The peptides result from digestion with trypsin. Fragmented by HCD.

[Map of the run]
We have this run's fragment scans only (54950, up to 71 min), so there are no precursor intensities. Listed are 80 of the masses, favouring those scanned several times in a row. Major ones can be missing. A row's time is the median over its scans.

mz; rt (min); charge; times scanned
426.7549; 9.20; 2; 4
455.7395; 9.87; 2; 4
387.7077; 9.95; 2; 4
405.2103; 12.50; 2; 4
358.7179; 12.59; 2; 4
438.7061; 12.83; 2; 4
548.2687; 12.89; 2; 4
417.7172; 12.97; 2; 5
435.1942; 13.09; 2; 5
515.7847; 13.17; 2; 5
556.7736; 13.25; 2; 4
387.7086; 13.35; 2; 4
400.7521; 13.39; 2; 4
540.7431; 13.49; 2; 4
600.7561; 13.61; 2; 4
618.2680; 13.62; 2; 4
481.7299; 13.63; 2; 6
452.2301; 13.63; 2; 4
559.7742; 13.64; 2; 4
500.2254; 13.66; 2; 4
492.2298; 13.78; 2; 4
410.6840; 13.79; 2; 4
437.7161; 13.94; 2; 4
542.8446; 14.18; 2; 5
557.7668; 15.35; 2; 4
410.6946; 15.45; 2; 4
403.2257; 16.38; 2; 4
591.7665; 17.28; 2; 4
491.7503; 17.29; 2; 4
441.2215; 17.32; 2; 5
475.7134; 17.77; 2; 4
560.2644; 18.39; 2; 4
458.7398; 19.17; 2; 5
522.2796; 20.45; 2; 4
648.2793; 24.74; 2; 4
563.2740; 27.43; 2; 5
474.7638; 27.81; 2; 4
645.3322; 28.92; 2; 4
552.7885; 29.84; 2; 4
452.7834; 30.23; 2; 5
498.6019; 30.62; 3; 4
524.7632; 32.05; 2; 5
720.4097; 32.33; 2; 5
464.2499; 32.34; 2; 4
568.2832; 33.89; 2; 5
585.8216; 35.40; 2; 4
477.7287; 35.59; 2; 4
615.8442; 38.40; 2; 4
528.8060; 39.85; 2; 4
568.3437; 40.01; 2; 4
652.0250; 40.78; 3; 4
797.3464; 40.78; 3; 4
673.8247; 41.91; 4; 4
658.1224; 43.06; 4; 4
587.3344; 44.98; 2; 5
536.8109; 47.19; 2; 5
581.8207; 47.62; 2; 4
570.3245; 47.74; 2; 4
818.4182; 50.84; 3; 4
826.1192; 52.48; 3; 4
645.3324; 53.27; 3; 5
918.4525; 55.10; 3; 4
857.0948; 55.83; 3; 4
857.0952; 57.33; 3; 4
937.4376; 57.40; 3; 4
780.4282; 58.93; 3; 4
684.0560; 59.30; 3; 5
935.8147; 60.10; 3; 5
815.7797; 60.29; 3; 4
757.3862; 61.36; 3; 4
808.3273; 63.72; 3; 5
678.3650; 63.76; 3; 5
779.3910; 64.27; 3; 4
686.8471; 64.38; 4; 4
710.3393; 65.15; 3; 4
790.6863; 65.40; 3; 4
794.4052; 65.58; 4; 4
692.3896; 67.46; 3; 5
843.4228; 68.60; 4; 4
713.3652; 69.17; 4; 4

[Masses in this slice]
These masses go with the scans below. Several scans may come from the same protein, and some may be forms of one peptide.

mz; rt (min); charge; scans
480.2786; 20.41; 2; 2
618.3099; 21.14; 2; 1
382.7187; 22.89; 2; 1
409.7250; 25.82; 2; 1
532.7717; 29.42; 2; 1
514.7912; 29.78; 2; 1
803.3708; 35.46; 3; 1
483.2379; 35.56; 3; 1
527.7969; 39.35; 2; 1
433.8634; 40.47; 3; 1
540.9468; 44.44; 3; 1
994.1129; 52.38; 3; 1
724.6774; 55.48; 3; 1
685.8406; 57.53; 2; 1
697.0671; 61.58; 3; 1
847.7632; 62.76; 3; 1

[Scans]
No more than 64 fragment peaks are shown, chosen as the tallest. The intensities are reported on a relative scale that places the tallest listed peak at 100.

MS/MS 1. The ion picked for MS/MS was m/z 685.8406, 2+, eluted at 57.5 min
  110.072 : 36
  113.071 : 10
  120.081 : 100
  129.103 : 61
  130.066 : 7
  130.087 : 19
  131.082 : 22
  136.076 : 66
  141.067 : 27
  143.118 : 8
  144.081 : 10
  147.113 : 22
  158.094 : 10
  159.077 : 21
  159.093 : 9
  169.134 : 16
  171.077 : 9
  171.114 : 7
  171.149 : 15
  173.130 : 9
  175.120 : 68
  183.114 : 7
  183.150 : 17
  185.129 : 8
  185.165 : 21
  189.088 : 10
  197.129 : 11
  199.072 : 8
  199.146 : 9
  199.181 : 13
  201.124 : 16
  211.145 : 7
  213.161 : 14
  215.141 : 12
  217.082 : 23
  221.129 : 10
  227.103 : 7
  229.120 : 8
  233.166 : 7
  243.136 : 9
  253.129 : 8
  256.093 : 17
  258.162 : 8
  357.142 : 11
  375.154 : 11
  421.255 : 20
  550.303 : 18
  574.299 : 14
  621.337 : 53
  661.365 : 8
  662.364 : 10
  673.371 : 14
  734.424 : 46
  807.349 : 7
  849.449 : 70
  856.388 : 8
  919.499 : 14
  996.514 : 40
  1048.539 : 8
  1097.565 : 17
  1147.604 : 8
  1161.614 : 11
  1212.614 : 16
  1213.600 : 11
Matches:
1. GTDTFDIAEFVR (90%)
Peak assignments:
- 175.120: y1 +R
- 421.255: y3 +FV
- 550.303: y4 +E
- 621.337: y5 +A
- 734.424: y6 +I
- 849.449: y7 +D
- 996.514: y8 +F
- 1097.565: y9 +T
- 159.077: b2 +GT
- 375.154: b4 +DT
- 158.094: y1-NH3
- 141.067: b2-H2O
- 256.093: b3-H2O
- 357.142: b4-H2O
- 131.082: a2
- 185.129: internal IA
- 189.088: internal TD-CO
- 199.072: internal TD-H2O
- 201.124: internal DI-CO
- 217.082: internal TD
- 229.120: internal DI
- 120.081: imm. F

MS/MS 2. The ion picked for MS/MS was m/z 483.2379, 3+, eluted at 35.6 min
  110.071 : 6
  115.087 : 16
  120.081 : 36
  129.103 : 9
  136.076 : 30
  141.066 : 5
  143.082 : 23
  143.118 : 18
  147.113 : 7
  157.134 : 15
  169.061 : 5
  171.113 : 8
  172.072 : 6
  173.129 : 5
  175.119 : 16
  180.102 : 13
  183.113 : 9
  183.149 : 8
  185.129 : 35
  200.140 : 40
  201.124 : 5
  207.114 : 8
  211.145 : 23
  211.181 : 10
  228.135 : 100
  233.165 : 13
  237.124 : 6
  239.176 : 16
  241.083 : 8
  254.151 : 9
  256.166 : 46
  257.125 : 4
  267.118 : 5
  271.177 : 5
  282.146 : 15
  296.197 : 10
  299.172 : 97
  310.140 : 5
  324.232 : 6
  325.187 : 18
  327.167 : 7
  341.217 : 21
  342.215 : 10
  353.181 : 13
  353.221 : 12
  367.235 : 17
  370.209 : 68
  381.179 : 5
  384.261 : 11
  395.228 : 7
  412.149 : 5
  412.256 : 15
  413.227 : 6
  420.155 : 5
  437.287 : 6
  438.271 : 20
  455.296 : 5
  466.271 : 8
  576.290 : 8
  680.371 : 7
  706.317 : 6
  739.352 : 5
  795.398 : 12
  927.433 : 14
Matches:
1. IM(ox)FLSTYYHTR (75%)
Peak assignments:
- 175.119: y1 +R
- 413.227: y3 +HT
- 207.114: y3(2+)
- 576.290: y4 +Y
- 739.352: y5 +Y
- 927.433: y7 +ST
- 110.071: imm. H
- 120.081: imm. F
- 136.076: imm. Y

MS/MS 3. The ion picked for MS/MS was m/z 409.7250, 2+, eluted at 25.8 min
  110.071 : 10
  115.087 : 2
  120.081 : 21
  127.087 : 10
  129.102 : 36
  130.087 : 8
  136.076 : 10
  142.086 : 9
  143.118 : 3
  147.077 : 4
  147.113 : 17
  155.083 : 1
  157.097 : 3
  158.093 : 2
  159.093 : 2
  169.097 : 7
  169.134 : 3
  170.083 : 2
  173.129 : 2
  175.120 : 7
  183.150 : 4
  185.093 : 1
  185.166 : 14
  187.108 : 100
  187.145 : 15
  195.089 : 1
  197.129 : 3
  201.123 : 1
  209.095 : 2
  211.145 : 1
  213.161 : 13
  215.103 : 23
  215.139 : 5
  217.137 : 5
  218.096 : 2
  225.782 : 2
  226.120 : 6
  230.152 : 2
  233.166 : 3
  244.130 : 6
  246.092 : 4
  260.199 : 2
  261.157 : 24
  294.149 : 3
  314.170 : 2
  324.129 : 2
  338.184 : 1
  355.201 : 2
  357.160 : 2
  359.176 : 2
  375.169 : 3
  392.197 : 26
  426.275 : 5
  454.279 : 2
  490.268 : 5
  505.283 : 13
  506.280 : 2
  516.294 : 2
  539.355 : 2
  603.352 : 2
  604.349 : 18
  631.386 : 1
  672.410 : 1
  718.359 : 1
Matches:
1. DVVIMNK (80%)
Peak assignments:
- 147.113: y1 +K
- 261.157: y2 +N
- 392.197: y3 +M
- 505.283: y4 +I
- 604.349: y5 +V
- 215.103: b2 +DV
- 314.170: b3 +V
- 129.102: y1-H2O
- 130.087: y1-NH3
- 244.130: y2-NH3
- 375.169: y3-NH3
- 187.108: a2
- 185.166: internal VI-CO
- 213.161: internal VI
- 218.096: internal MN-CO
- 246.092: internal MN
- 359.176: internal IMN

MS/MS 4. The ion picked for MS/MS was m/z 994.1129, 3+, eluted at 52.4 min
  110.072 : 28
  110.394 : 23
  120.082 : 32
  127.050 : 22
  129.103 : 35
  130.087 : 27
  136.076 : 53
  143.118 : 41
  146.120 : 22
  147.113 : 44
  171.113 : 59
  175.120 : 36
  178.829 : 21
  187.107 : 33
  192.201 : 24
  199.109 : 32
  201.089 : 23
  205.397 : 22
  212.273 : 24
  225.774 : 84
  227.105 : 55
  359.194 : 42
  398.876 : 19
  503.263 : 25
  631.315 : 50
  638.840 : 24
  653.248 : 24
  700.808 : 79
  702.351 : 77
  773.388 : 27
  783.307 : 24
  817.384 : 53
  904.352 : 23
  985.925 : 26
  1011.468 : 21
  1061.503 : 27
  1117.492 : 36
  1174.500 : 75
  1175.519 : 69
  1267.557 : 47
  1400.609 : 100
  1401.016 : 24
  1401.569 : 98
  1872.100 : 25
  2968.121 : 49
Matches:
1. SVN(deam)GM(ox)LGYEGLEVVNPEGGNEDAGAEAQR picked at isotope +1 (90%)
Peak assignments:
- 175.120: y1 +R
- 503.263: y4 +EAQ
- 631.315: y6 +GA
- 702.351: y7 +A
- 817.384: y8 +D
- 1117.492: y11 +GNE
- 1174.500: y12 +G
- 1400.609: y14 +PE
- 700.808: y14(2+)
- 187.107: b2 +SV
- 1267.557: b12
- 136.076: imm. Y

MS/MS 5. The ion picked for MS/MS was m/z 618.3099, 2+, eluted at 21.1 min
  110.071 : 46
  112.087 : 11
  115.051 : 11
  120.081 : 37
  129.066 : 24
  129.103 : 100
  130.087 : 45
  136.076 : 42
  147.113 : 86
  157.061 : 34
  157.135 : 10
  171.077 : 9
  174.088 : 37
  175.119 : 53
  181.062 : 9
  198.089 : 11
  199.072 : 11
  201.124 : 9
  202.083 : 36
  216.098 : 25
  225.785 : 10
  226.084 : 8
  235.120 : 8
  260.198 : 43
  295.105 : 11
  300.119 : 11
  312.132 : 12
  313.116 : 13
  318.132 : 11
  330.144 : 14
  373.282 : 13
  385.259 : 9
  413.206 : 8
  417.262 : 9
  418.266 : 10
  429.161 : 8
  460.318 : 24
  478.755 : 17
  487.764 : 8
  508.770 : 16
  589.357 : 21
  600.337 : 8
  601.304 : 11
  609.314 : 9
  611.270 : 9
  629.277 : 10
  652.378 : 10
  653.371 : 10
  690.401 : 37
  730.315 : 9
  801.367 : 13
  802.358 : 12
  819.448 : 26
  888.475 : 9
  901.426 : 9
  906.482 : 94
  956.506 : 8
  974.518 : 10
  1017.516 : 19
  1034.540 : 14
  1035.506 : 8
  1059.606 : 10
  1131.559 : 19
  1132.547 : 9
Matches:
1. NSQSETESIIK (99%)
Peak assignments:
- 147.113: y1 +K
- 260.198: y2 +I
- 373.282: y3 +I
- 460.318: y4 +S
- 589.357: y5 +E
- 690.401: y6 +T
- 819.448: y7 +E
- 906.482: y8 +S
- 1034.540: y9 +Q
- 202.083: b2 +NS
- 330.144: b3 +Q
- 129.103: y1-H2O
- 130.087: y1-NH3
- 888.475: y8-H2O
- 1017.516: y9-NH3
- 508.770: y9-H2O(2+)
- 312.132: b3-H2O
- 313.116: b3-NH3
- 174.088: a2
- 198.089: internal SQ-H2O
- 201.124: internal SI
- 216.098: internal SQ
- 300.119: internal SET-H2O
- 318.132: internal SET

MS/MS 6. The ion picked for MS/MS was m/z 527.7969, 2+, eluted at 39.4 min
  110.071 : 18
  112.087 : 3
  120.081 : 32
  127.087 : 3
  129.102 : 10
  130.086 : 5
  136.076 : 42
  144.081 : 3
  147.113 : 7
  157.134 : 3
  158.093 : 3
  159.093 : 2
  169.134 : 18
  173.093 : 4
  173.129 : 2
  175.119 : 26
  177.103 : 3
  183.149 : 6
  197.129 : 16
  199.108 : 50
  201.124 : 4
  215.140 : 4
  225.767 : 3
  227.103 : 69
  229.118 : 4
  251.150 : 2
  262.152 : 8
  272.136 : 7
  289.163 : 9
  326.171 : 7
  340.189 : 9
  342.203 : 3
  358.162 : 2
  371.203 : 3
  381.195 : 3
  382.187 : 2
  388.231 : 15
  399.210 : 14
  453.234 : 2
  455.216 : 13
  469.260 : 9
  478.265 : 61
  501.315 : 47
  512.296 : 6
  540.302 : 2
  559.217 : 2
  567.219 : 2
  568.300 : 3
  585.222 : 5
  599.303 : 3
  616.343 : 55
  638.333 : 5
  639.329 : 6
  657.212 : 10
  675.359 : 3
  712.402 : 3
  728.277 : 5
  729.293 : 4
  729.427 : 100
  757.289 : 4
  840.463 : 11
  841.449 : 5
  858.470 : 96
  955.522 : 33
Matches:
1. VPELDLVNR (99%)
Peak assignments:
- 175.119: y1 +R
- 289.163: y2 +N
- 388.231: y3 +V
- 501.315: y4 +L
- 616.343: y5 +D
- 729.427: y6 +L
- 858.470: y7 +E
- 955.522: y8 +P
- 478.265: y8(2+)
- 197.129: b2 +VP
- 326.171: b3 +E
- 158.093: y1-NH3
- 272.136: y2-NH3
- 371.203: y3-NH3
- 712.402: y6-NH3
- 840.463: y7-H2O
- 841.449: y7-NH3
- 469.260: y8-H2O(2+)
- 169.134: a2
- 199.108: internal PE-CO
- 201.124: internal LD-CO
- 227.103: internal PE
- 229.118: internal LD
- 340.189: internal PEL
- 342.203: internal LDL
- 358.162: internal ELD
- 455.216: internal PELD
- 568.300: internal PELDL
- 112.087: imm. R-NH3

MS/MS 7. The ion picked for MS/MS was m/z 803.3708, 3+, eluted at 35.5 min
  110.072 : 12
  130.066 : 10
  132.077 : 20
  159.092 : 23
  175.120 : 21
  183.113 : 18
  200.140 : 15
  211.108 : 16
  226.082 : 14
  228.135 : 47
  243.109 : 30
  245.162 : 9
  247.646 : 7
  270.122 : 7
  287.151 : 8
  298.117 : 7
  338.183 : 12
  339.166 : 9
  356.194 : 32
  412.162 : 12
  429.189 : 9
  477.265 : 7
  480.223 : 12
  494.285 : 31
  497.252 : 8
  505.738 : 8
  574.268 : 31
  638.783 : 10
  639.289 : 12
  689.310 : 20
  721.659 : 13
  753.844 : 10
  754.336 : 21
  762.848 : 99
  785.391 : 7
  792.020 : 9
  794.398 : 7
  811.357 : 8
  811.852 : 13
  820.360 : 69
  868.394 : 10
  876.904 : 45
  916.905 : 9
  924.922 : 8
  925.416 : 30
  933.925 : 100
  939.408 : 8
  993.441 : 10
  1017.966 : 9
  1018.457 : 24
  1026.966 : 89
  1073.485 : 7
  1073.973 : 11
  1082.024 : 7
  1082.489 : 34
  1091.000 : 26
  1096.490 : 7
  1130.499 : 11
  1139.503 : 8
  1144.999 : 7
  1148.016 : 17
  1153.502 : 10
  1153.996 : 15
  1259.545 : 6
Matches:
1. INQWNLDFTEHSEQGDRYR (99%)
Peak assignments:
- 175.120: y1 +R
- 338.183: y2 +Y
- 494.285: y3 +R
- 247.646: y3(2+)
- 794.398: y6 +QGD
- 505.738: y8(2+) +SE
- 574.268: y9(2+) +H
- 638.783: y10(2+) +E
- 689.310: y11(2+) +T
- 762.848: y12(2+) +F
- 820.360: y13(2+) +D
- 876.904: y14(2+) +L
- 933.925: y15(2+) +N
- 1026.966: y16(2+) +W
- 1091.000: y17(2+) +Q
- 1148.016: y18(2+) +N
- 228.135: b2 +IN
- 356.194: b3 +Q
- 993.441: y8-NH3
- 1130.499: y9-NH3
- 1259.545: y10-NH3
- 753.844: y12-H2O(2+)
- 754.336: y12-NH3(2+)
- 811.357: y13-H2O(2+)
- 811.852: y13-NH3(2+)
- 868.394: y14-NH3(2+)
- 924.922: y15-H2O(2+)
- 925.416: y15-NH3(2+)
- 1017.966: y16-H2O(2+)
- 1018.457: y16-NH3(2+)
- 1082.489: y17-NH3(2+)
- 1139.503: y18-NH3(2+)
- 211.108: b2-NH3
- 339.166: b3-NH3
- 639.289: b5-NH3
- 200.140: a2
- 243.109: internal NQ
- 429.189: internal NQW
- 110.072: imm. H
- 159.092: imm. W

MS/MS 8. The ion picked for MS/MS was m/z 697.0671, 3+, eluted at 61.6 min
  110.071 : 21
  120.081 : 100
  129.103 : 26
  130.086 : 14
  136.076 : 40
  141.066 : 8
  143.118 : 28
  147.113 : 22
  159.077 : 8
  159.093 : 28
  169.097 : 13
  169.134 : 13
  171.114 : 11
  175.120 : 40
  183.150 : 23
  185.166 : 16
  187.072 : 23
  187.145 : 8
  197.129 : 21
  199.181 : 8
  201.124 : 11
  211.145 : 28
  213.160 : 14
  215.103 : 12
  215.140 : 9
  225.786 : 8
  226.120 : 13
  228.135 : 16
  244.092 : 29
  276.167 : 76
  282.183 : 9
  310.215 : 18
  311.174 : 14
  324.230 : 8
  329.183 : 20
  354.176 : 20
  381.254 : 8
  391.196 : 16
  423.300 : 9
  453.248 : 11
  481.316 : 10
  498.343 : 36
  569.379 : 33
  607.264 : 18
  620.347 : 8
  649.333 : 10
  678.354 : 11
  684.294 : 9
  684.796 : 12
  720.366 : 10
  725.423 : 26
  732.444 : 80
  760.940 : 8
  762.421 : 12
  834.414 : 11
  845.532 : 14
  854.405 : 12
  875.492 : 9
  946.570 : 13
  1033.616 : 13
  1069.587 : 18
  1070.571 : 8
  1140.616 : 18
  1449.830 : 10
Matches:
1. GEGIVIAPLVAGHLLGGTTWK (99%)
Peak assignments:
- 147.113: y1 +K
- 649.333: y6
- 762.421: y7 +L
- 875.492: y8 +L
- 1069.587: y10 +GH
- 1140.616: y11 +A
- 620.347: y12(2+) +V
- 1449.830: y14 +PL
- 725.423: y14(2+)
- 760.940: y15(2+) +A
- 187.072: b2 +GE
- 244.092: b3 +G
- 129.103: y1-H2O
- 130.086: y1-NH3
- 159.077: a2
- 228.135: internal VAG
- 282.183: internal IAP
- 329.183: internal LGGT
- 381.254: internal VIAP
- 110.071: imm. H
- 159.093: imm. W
Apparently also in the isolation window: VPIIVTGNDFSTLYAPLIR (3+), giving y1 175.120, b2 197.129, b3 310.215, b4 423.300, y4 498.343, y5 569.379, y6 732.444, y7 845.532, y8 946.570

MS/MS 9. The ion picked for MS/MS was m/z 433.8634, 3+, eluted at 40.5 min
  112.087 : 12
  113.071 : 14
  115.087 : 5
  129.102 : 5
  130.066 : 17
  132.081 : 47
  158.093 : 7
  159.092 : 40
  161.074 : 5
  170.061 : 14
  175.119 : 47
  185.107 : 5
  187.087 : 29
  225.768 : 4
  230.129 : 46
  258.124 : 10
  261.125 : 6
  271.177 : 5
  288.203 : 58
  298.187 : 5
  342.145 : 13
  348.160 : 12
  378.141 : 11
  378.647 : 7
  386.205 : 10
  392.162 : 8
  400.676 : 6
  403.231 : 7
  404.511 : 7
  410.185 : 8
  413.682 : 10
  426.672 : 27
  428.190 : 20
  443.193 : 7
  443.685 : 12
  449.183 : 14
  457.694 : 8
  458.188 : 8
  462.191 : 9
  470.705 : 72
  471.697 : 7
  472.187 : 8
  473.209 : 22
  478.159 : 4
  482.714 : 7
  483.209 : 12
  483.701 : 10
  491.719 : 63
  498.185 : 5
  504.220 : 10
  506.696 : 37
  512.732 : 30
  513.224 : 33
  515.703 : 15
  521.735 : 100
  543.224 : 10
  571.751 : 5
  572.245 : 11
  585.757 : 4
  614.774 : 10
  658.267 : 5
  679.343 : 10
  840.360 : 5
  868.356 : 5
Matches:
1. AWPYVQNDLR and a calcium ion in place of two protons (+37.947 Da), position not fixed by the fragments (90%)
Peak assignments:
- 175.119: y1 +R
- 288.203: y2 +L
- 342.145: y5(2+) +QND(ca)
- 473.209: y7(2+) +YV
- 521.735: y8(2+) +P
- 348.160: y8(3+)
- 614.774: y9(2+) +W
- 410.185: y9(3+)
- 258.124: b2 +AW
- 158.093: y1-NH3
- 271.177: y2-NH3
- 512.732: y8-H2O(2+)
- 513.224: y8-NH3(2+)
- 230.129: a2
- 428.190: prec-NH3(3+)
- 261.125: internal PY
- 112.087: imm. R-NH3
- 159.092: imm. W

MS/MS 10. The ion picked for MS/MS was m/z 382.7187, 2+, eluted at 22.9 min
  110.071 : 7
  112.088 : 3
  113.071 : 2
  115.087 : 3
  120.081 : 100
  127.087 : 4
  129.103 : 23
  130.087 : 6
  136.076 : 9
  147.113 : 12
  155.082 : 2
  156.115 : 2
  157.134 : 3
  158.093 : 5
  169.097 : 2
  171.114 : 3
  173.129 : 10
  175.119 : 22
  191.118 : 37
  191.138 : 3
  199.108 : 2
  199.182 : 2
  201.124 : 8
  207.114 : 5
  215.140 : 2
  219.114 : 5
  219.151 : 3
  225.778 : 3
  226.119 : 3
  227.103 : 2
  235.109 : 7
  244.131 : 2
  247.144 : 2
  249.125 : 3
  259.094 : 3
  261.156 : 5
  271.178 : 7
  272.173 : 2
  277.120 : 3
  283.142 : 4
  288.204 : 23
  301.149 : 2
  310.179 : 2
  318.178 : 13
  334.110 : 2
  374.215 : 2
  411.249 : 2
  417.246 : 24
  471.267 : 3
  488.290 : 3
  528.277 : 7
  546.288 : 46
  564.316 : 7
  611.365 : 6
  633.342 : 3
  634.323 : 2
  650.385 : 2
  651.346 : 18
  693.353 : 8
Matches:
1. ISFVGNK (98%)
Peak assignments:
- 147.113: y1 +K
- 261.156: y2 +N
- 318.178: y3 +G
- 417.246: y4 +V
- 564.316: y5 +F
- 651.346: y6 +S
- 201.124: b2 +IS
- 129.103: y1-H2O
- 130.087: y1-NH3
- 244.131: y2-NH3
- 301.149: y3-NH3
- 633.342: y6-H2O
- 634.323: y6-NH3
- 173.129: a2
- 207.114: internal SF-CO
- 219.151: internal FV-CO
- 235.109: internal SF
- 247.144: internal FV
- 120.081: imm. F

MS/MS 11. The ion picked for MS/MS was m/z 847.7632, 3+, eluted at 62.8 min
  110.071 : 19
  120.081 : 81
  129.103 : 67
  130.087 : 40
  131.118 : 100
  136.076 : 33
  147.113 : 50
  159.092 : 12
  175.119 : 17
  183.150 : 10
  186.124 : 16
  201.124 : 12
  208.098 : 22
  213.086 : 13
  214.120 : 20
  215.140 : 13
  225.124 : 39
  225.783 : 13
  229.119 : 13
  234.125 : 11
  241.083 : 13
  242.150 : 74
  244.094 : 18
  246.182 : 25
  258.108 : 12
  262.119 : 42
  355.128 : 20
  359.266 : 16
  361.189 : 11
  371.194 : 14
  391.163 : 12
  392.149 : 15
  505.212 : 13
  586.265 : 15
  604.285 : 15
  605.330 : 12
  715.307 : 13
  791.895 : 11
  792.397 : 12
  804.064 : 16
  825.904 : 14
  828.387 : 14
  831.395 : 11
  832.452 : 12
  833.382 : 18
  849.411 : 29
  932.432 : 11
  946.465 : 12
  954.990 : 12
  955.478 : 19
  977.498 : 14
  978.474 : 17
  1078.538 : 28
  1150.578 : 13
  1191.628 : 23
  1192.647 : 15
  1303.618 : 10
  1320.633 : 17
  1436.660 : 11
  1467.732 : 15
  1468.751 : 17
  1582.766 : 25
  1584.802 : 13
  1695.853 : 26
Matches:
1. LQENFNVLDFELTKEDMDLVK picked at isotope +1 (95%)
Peak assignments:
- 147.113: y1 +K
- 246.182: y2 +V
- 359.266: y3 +L
- 605.330: y5 +MD
- 849.411: y7 +ED
- 977.498: y8 +K
- 1078.538: y9 +T
- 1191.628: y10 +L
- 1467.732: y12 +FE
- 1582.766: y13 +D
- 791.895: y13(2+)
- 1695.853: y14 +L
- 954.990: y16(2+) +NV
- 242.150: b2 +LQ
- 371.194: b3 +E
- 129.103: y1-H2O
- 130.087: y1-NH3
- 831.395: y7-H2O
- 946.465: y16-NH3(2+)
- 225.124: b2-NH3
- 828.387: b7-NH3
- 186.124: internal NV-CO
- 201.124: internal LD-CO
- 214.120: internal NV
- 215.140: internal LT
- 229.119: internal LD
- 234.125: internal NF-CO
- 244.094: internal EN
- 258.108: internal QE
- 262.119: internal NF
- 361.189: internal FNV
- 391.163: internal ENF
- 120.081: imm. F
- 792.397: y13(2+)+i

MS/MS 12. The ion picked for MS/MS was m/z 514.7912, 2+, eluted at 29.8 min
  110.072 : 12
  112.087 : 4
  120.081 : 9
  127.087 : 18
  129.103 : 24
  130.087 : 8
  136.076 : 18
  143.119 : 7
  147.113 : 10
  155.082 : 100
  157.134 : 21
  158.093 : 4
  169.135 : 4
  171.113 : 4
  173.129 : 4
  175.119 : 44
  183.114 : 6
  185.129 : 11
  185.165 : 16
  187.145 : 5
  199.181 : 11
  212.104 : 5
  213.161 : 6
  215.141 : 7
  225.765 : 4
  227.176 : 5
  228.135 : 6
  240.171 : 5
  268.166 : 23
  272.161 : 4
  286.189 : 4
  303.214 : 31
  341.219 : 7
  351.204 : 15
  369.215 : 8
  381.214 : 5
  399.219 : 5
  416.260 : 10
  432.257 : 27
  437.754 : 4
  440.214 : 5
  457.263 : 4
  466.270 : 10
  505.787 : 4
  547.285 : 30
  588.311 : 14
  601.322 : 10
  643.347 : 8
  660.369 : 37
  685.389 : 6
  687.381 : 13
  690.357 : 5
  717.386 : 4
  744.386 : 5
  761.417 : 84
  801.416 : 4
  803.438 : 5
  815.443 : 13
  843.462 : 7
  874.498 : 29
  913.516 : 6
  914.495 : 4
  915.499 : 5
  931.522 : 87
Matches:
1. PGLTIDEKR (85%)
2. PGITIDEKR (15%)
These differ only by I and L, which have the same mass.
Peak assignments (first sequence):
- 175.119: y1 +R
- 303.214: y2 +K
- 432.257: y3 +E
- 547.285: y4 +D
- 660.369: y5 +I
- 761.417: y6 +T
- 381.214: y6(2+)
- 874.498: y7 +L
- 437.754: y7(2+)
- 931.522: y8 +G
- 466.270: y8(2+)
- 155.082: b2 +PG
- 268.166: b3 +L
- 369.215: b4 +T
- 158.093: y1-NH3
- 286.189: y2-NH3
- 643.347: y5-NH3
- 744.386: y6-NH3
- 913.516: y8-H2O
- 914.495: y8-NH3
- 457.263: y8-H2O(2+)
- 351.204: b4-H2O
- 127.087: a2
- 240.171: a3
- 341.219: a4
- 505.787: prec-H2O(2+)
- 143.119: internal GL-CO
- 171.113: internal GL
- 187.145: internal LT-CO
- 215.141: internal LT
- 272.161: internal GLT
- 112.087: imm. R-NH3
- 915.499: y8-NH3+i

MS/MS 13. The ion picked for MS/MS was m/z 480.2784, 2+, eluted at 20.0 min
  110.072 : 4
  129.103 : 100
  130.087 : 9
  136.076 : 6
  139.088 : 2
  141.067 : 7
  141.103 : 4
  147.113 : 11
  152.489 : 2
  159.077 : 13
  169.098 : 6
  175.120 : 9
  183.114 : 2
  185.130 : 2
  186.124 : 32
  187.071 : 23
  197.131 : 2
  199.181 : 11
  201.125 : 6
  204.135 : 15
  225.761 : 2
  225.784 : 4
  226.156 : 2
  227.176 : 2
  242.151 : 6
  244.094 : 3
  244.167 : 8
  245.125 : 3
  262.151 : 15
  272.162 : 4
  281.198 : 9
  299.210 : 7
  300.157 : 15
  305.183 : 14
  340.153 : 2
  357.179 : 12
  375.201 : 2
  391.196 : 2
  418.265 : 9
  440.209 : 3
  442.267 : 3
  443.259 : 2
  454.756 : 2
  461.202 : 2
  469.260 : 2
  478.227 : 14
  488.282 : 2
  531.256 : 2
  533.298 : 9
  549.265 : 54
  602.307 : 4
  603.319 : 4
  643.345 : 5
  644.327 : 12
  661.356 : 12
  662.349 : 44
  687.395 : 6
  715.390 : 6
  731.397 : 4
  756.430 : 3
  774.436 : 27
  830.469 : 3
Matches:
1. GKLQDLTGK (99%)
Peak assignments:
- 147.113: y1 +K
- 204.135: y2 +G
- 305.183: y3 +T
- 418.265: y4 +L
- 533.298: y5 +D
- 661.356: y6 +Q
- 774.436: y7 +L
- 186.124: b2 +GK
- 299.210: b3 +L
- 756.430: b7
- 129.103: y1-H2O
- 130.087: y1-NH3
- 201.125: y4-NH3(2+)
- 643.345: y6-H2O
- 644.327: y6-NH3
- 443.259: y8-NH3(2+)
- 169.098: b2-NH3
- 281.198: b3-H2O
- 272.162: internal LTG
- 357.179: internal LQD
Apparently also in the isolation window: GEIIASESR (2+), giving y1 175.120, b2 187.071, y2 262.151, b3 300.157, y3 391.196, y4 478.227, y5 549.265, y6 662.349

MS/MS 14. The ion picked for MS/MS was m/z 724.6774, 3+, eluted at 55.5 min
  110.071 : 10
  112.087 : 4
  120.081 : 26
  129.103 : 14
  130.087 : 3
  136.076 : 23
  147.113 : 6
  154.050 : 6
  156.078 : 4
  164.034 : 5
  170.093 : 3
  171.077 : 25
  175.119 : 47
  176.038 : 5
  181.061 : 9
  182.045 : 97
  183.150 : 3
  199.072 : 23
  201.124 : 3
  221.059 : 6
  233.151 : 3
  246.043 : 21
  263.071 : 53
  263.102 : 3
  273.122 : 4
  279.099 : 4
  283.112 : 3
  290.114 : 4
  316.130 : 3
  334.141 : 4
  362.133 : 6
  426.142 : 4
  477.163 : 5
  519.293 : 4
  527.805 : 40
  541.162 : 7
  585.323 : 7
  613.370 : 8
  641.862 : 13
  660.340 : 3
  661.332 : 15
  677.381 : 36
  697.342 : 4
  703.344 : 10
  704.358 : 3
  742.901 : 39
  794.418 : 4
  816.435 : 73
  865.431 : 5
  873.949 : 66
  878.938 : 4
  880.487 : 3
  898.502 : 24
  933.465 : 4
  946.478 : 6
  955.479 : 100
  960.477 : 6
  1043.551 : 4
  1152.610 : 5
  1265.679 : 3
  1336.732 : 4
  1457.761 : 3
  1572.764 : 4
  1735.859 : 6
Matches:
1. DM(ox)YDFMALDRPSTPLIDR (99%)
Peak assignments:
- 175.119: y1 +R
- 613.370: y5
- 898.502: y8 +PST
- 527.805: y9(2+) +R
- 585.323: y10(2+) +D
- 641.862: y11(2+) +L
- 677.381: y12(2+) +A
- 742.901: y13(2+) +M
- 816.435: y14(2+) +F
- 873.949: y15(2+) +D
- 955.479: y16(2+) +Y
- 263.071: b2 +DM(ox)
- 541.162: b4 +YD
- 273.122: y2-NH3
- 880.487: y8-H2O
- 519.293: y9-NH3(2+)
- 1152.610: y10-NH3
- 1265.679: y11-NH3
- 1336.732: y12-NH3
- 865.431: y15-NH3(2+)
- 946.478: y16-H2O(2+)
- 199.072: b2-CH4SO
- 362.133: b3-CH4SO
- 477.163: b4-CH4SO
- 703.344: prec-CH4SO(3+)
- 263.102: internal DF
- 279.099: internal YD
- 112.087: imm. R-NH3
- 120.081: imm. F
- 136.076: imm. Y

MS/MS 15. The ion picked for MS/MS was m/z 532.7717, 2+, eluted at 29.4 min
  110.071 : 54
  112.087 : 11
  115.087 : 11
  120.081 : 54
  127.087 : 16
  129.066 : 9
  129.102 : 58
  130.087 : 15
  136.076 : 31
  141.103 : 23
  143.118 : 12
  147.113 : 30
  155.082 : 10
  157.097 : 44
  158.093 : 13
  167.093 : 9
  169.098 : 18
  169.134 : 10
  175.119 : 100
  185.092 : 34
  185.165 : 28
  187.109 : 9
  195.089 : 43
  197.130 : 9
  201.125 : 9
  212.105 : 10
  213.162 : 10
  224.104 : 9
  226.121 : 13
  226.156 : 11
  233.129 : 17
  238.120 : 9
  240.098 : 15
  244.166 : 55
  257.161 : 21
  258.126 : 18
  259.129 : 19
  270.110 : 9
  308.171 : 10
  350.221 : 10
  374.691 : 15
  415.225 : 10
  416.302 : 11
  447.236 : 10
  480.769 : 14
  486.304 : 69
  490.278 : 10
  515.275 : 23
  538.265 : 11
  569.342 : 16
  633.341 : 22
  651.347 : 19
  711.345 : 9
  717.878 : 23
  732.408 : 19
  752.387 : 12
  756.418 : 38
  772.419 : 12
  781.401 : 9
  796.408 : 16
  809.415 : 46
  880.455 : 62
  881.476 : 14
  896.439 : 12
Matches:
1. SPAGTLTFDR (95%)
Peak assignments:
- 175.119: y1 +R
- 538.265: y4 +TFD
- 651.347: y5 +L
- 809.415: y7 +GT
- 880.455: y8 +A
- 185.092: b2 +SP
- 158.093: y1-NH3
- 633.341: y5-H2O
- 238.120: b3-H2O
- 157.097: a2
- 226.121: internal PAG
- 112.087: imm. R-NH3
- 120.081: imm. F

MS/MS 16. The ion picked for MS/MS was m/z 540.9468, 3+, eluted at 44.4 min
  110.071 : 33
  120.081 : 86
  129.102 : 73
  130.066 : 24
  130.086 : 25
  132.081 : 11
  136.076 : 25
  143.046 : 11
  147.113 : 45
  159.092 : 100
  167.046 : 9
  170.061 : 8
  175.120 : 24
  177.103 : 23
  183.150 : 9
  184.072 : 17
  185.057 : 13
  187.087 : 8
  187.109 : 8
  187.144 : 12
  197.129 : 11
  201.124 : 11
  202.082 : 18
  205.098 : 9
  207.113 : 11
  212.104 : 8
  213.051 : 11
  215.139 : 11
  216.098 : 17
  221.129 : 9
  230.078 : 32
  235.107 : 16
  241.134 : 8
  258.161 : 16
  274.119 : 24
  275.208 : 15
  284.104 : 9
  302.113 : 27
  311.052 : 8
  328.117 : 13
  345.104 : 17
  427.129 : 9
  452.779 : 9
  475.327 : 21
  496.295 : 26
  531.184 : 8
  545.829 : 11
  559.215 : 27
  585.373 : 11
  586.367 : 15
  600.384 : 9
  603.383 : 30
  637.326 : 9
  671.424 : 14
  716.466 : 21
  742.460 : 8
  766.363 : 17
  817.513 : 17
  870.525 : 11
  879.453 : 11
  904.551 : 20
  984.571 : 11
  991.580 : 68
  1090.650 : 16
Matches:
1. NDDWVSSTIQSLKK (99%)
Peak assignments:
- 147.113: y1 +K
- 275.208: y2 +K
- 475.327: y4 +SL
- 603.383: y5 +Q
- 716.466: y6 +I
- 817.513: y7 +T
- 904.551: y8 +S
- 452.779: y8(2+)
- 991.580: y9 +S
- 496.295: y9(2+)
- 1090.650: y10 +V
- 545.829: y10(2+)
- 230.078: b2 +ND
- 345.104: b3 +D
- 531.184: b4 +W
- 129.102: y1-H2O
- 130.086: y1-NH3
- 585.373: y5-H2O
- 213.051: b2-NH3
- 202.082: a2
- 187.109: internal VS
- 187.144: internal TI-CO
- 197.129: internal TI-H2O
- 201.124: internal SL
- 215.139: internal TI
- 216.098: internal QS
- 274.119: internal DW-CO
- 302.113: internal DW
- 159.092: imm. W

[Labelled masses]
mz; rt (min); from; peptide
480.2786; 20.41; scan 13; GKLQDLTGK
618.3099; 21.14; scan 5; NSQSETESIIK
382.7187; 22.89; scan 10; ISFVGNK
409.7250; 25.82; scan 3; DVVIMNK (uncertain)
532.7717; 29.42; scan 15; SPAGTLTFDR
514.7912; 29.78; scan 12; PGLTIDEKR
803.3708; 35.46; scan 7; INQWNLDFTEHSEQGDRYR
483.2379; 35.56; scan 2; IM(ox)FLSTYYHTR (uncertain)
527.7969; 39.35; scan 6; VPELDLVNR
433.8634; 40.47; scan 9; AWPYVQNDLR, carrying a calcium ion in place of two protons (+37.947 Da) at an undetermined site
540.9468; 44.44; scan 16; NDDWVSSTIQSLKK
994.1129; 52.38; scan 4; SVN(deam)GM(ox)LGYEGLEVVNPEGGNEDAGAEAQR picked at isotope +1
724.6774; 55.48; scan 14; DM(ox)YDFMALDRPSTPLIDR
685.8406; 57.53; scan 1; GTDTFDIAEFVR
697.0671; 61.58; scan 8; GEGIVIAPLVAGHLLGGTTWK
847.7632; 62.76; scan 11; LQENFNVLDFELTKEDMDLVK picked at isotope +1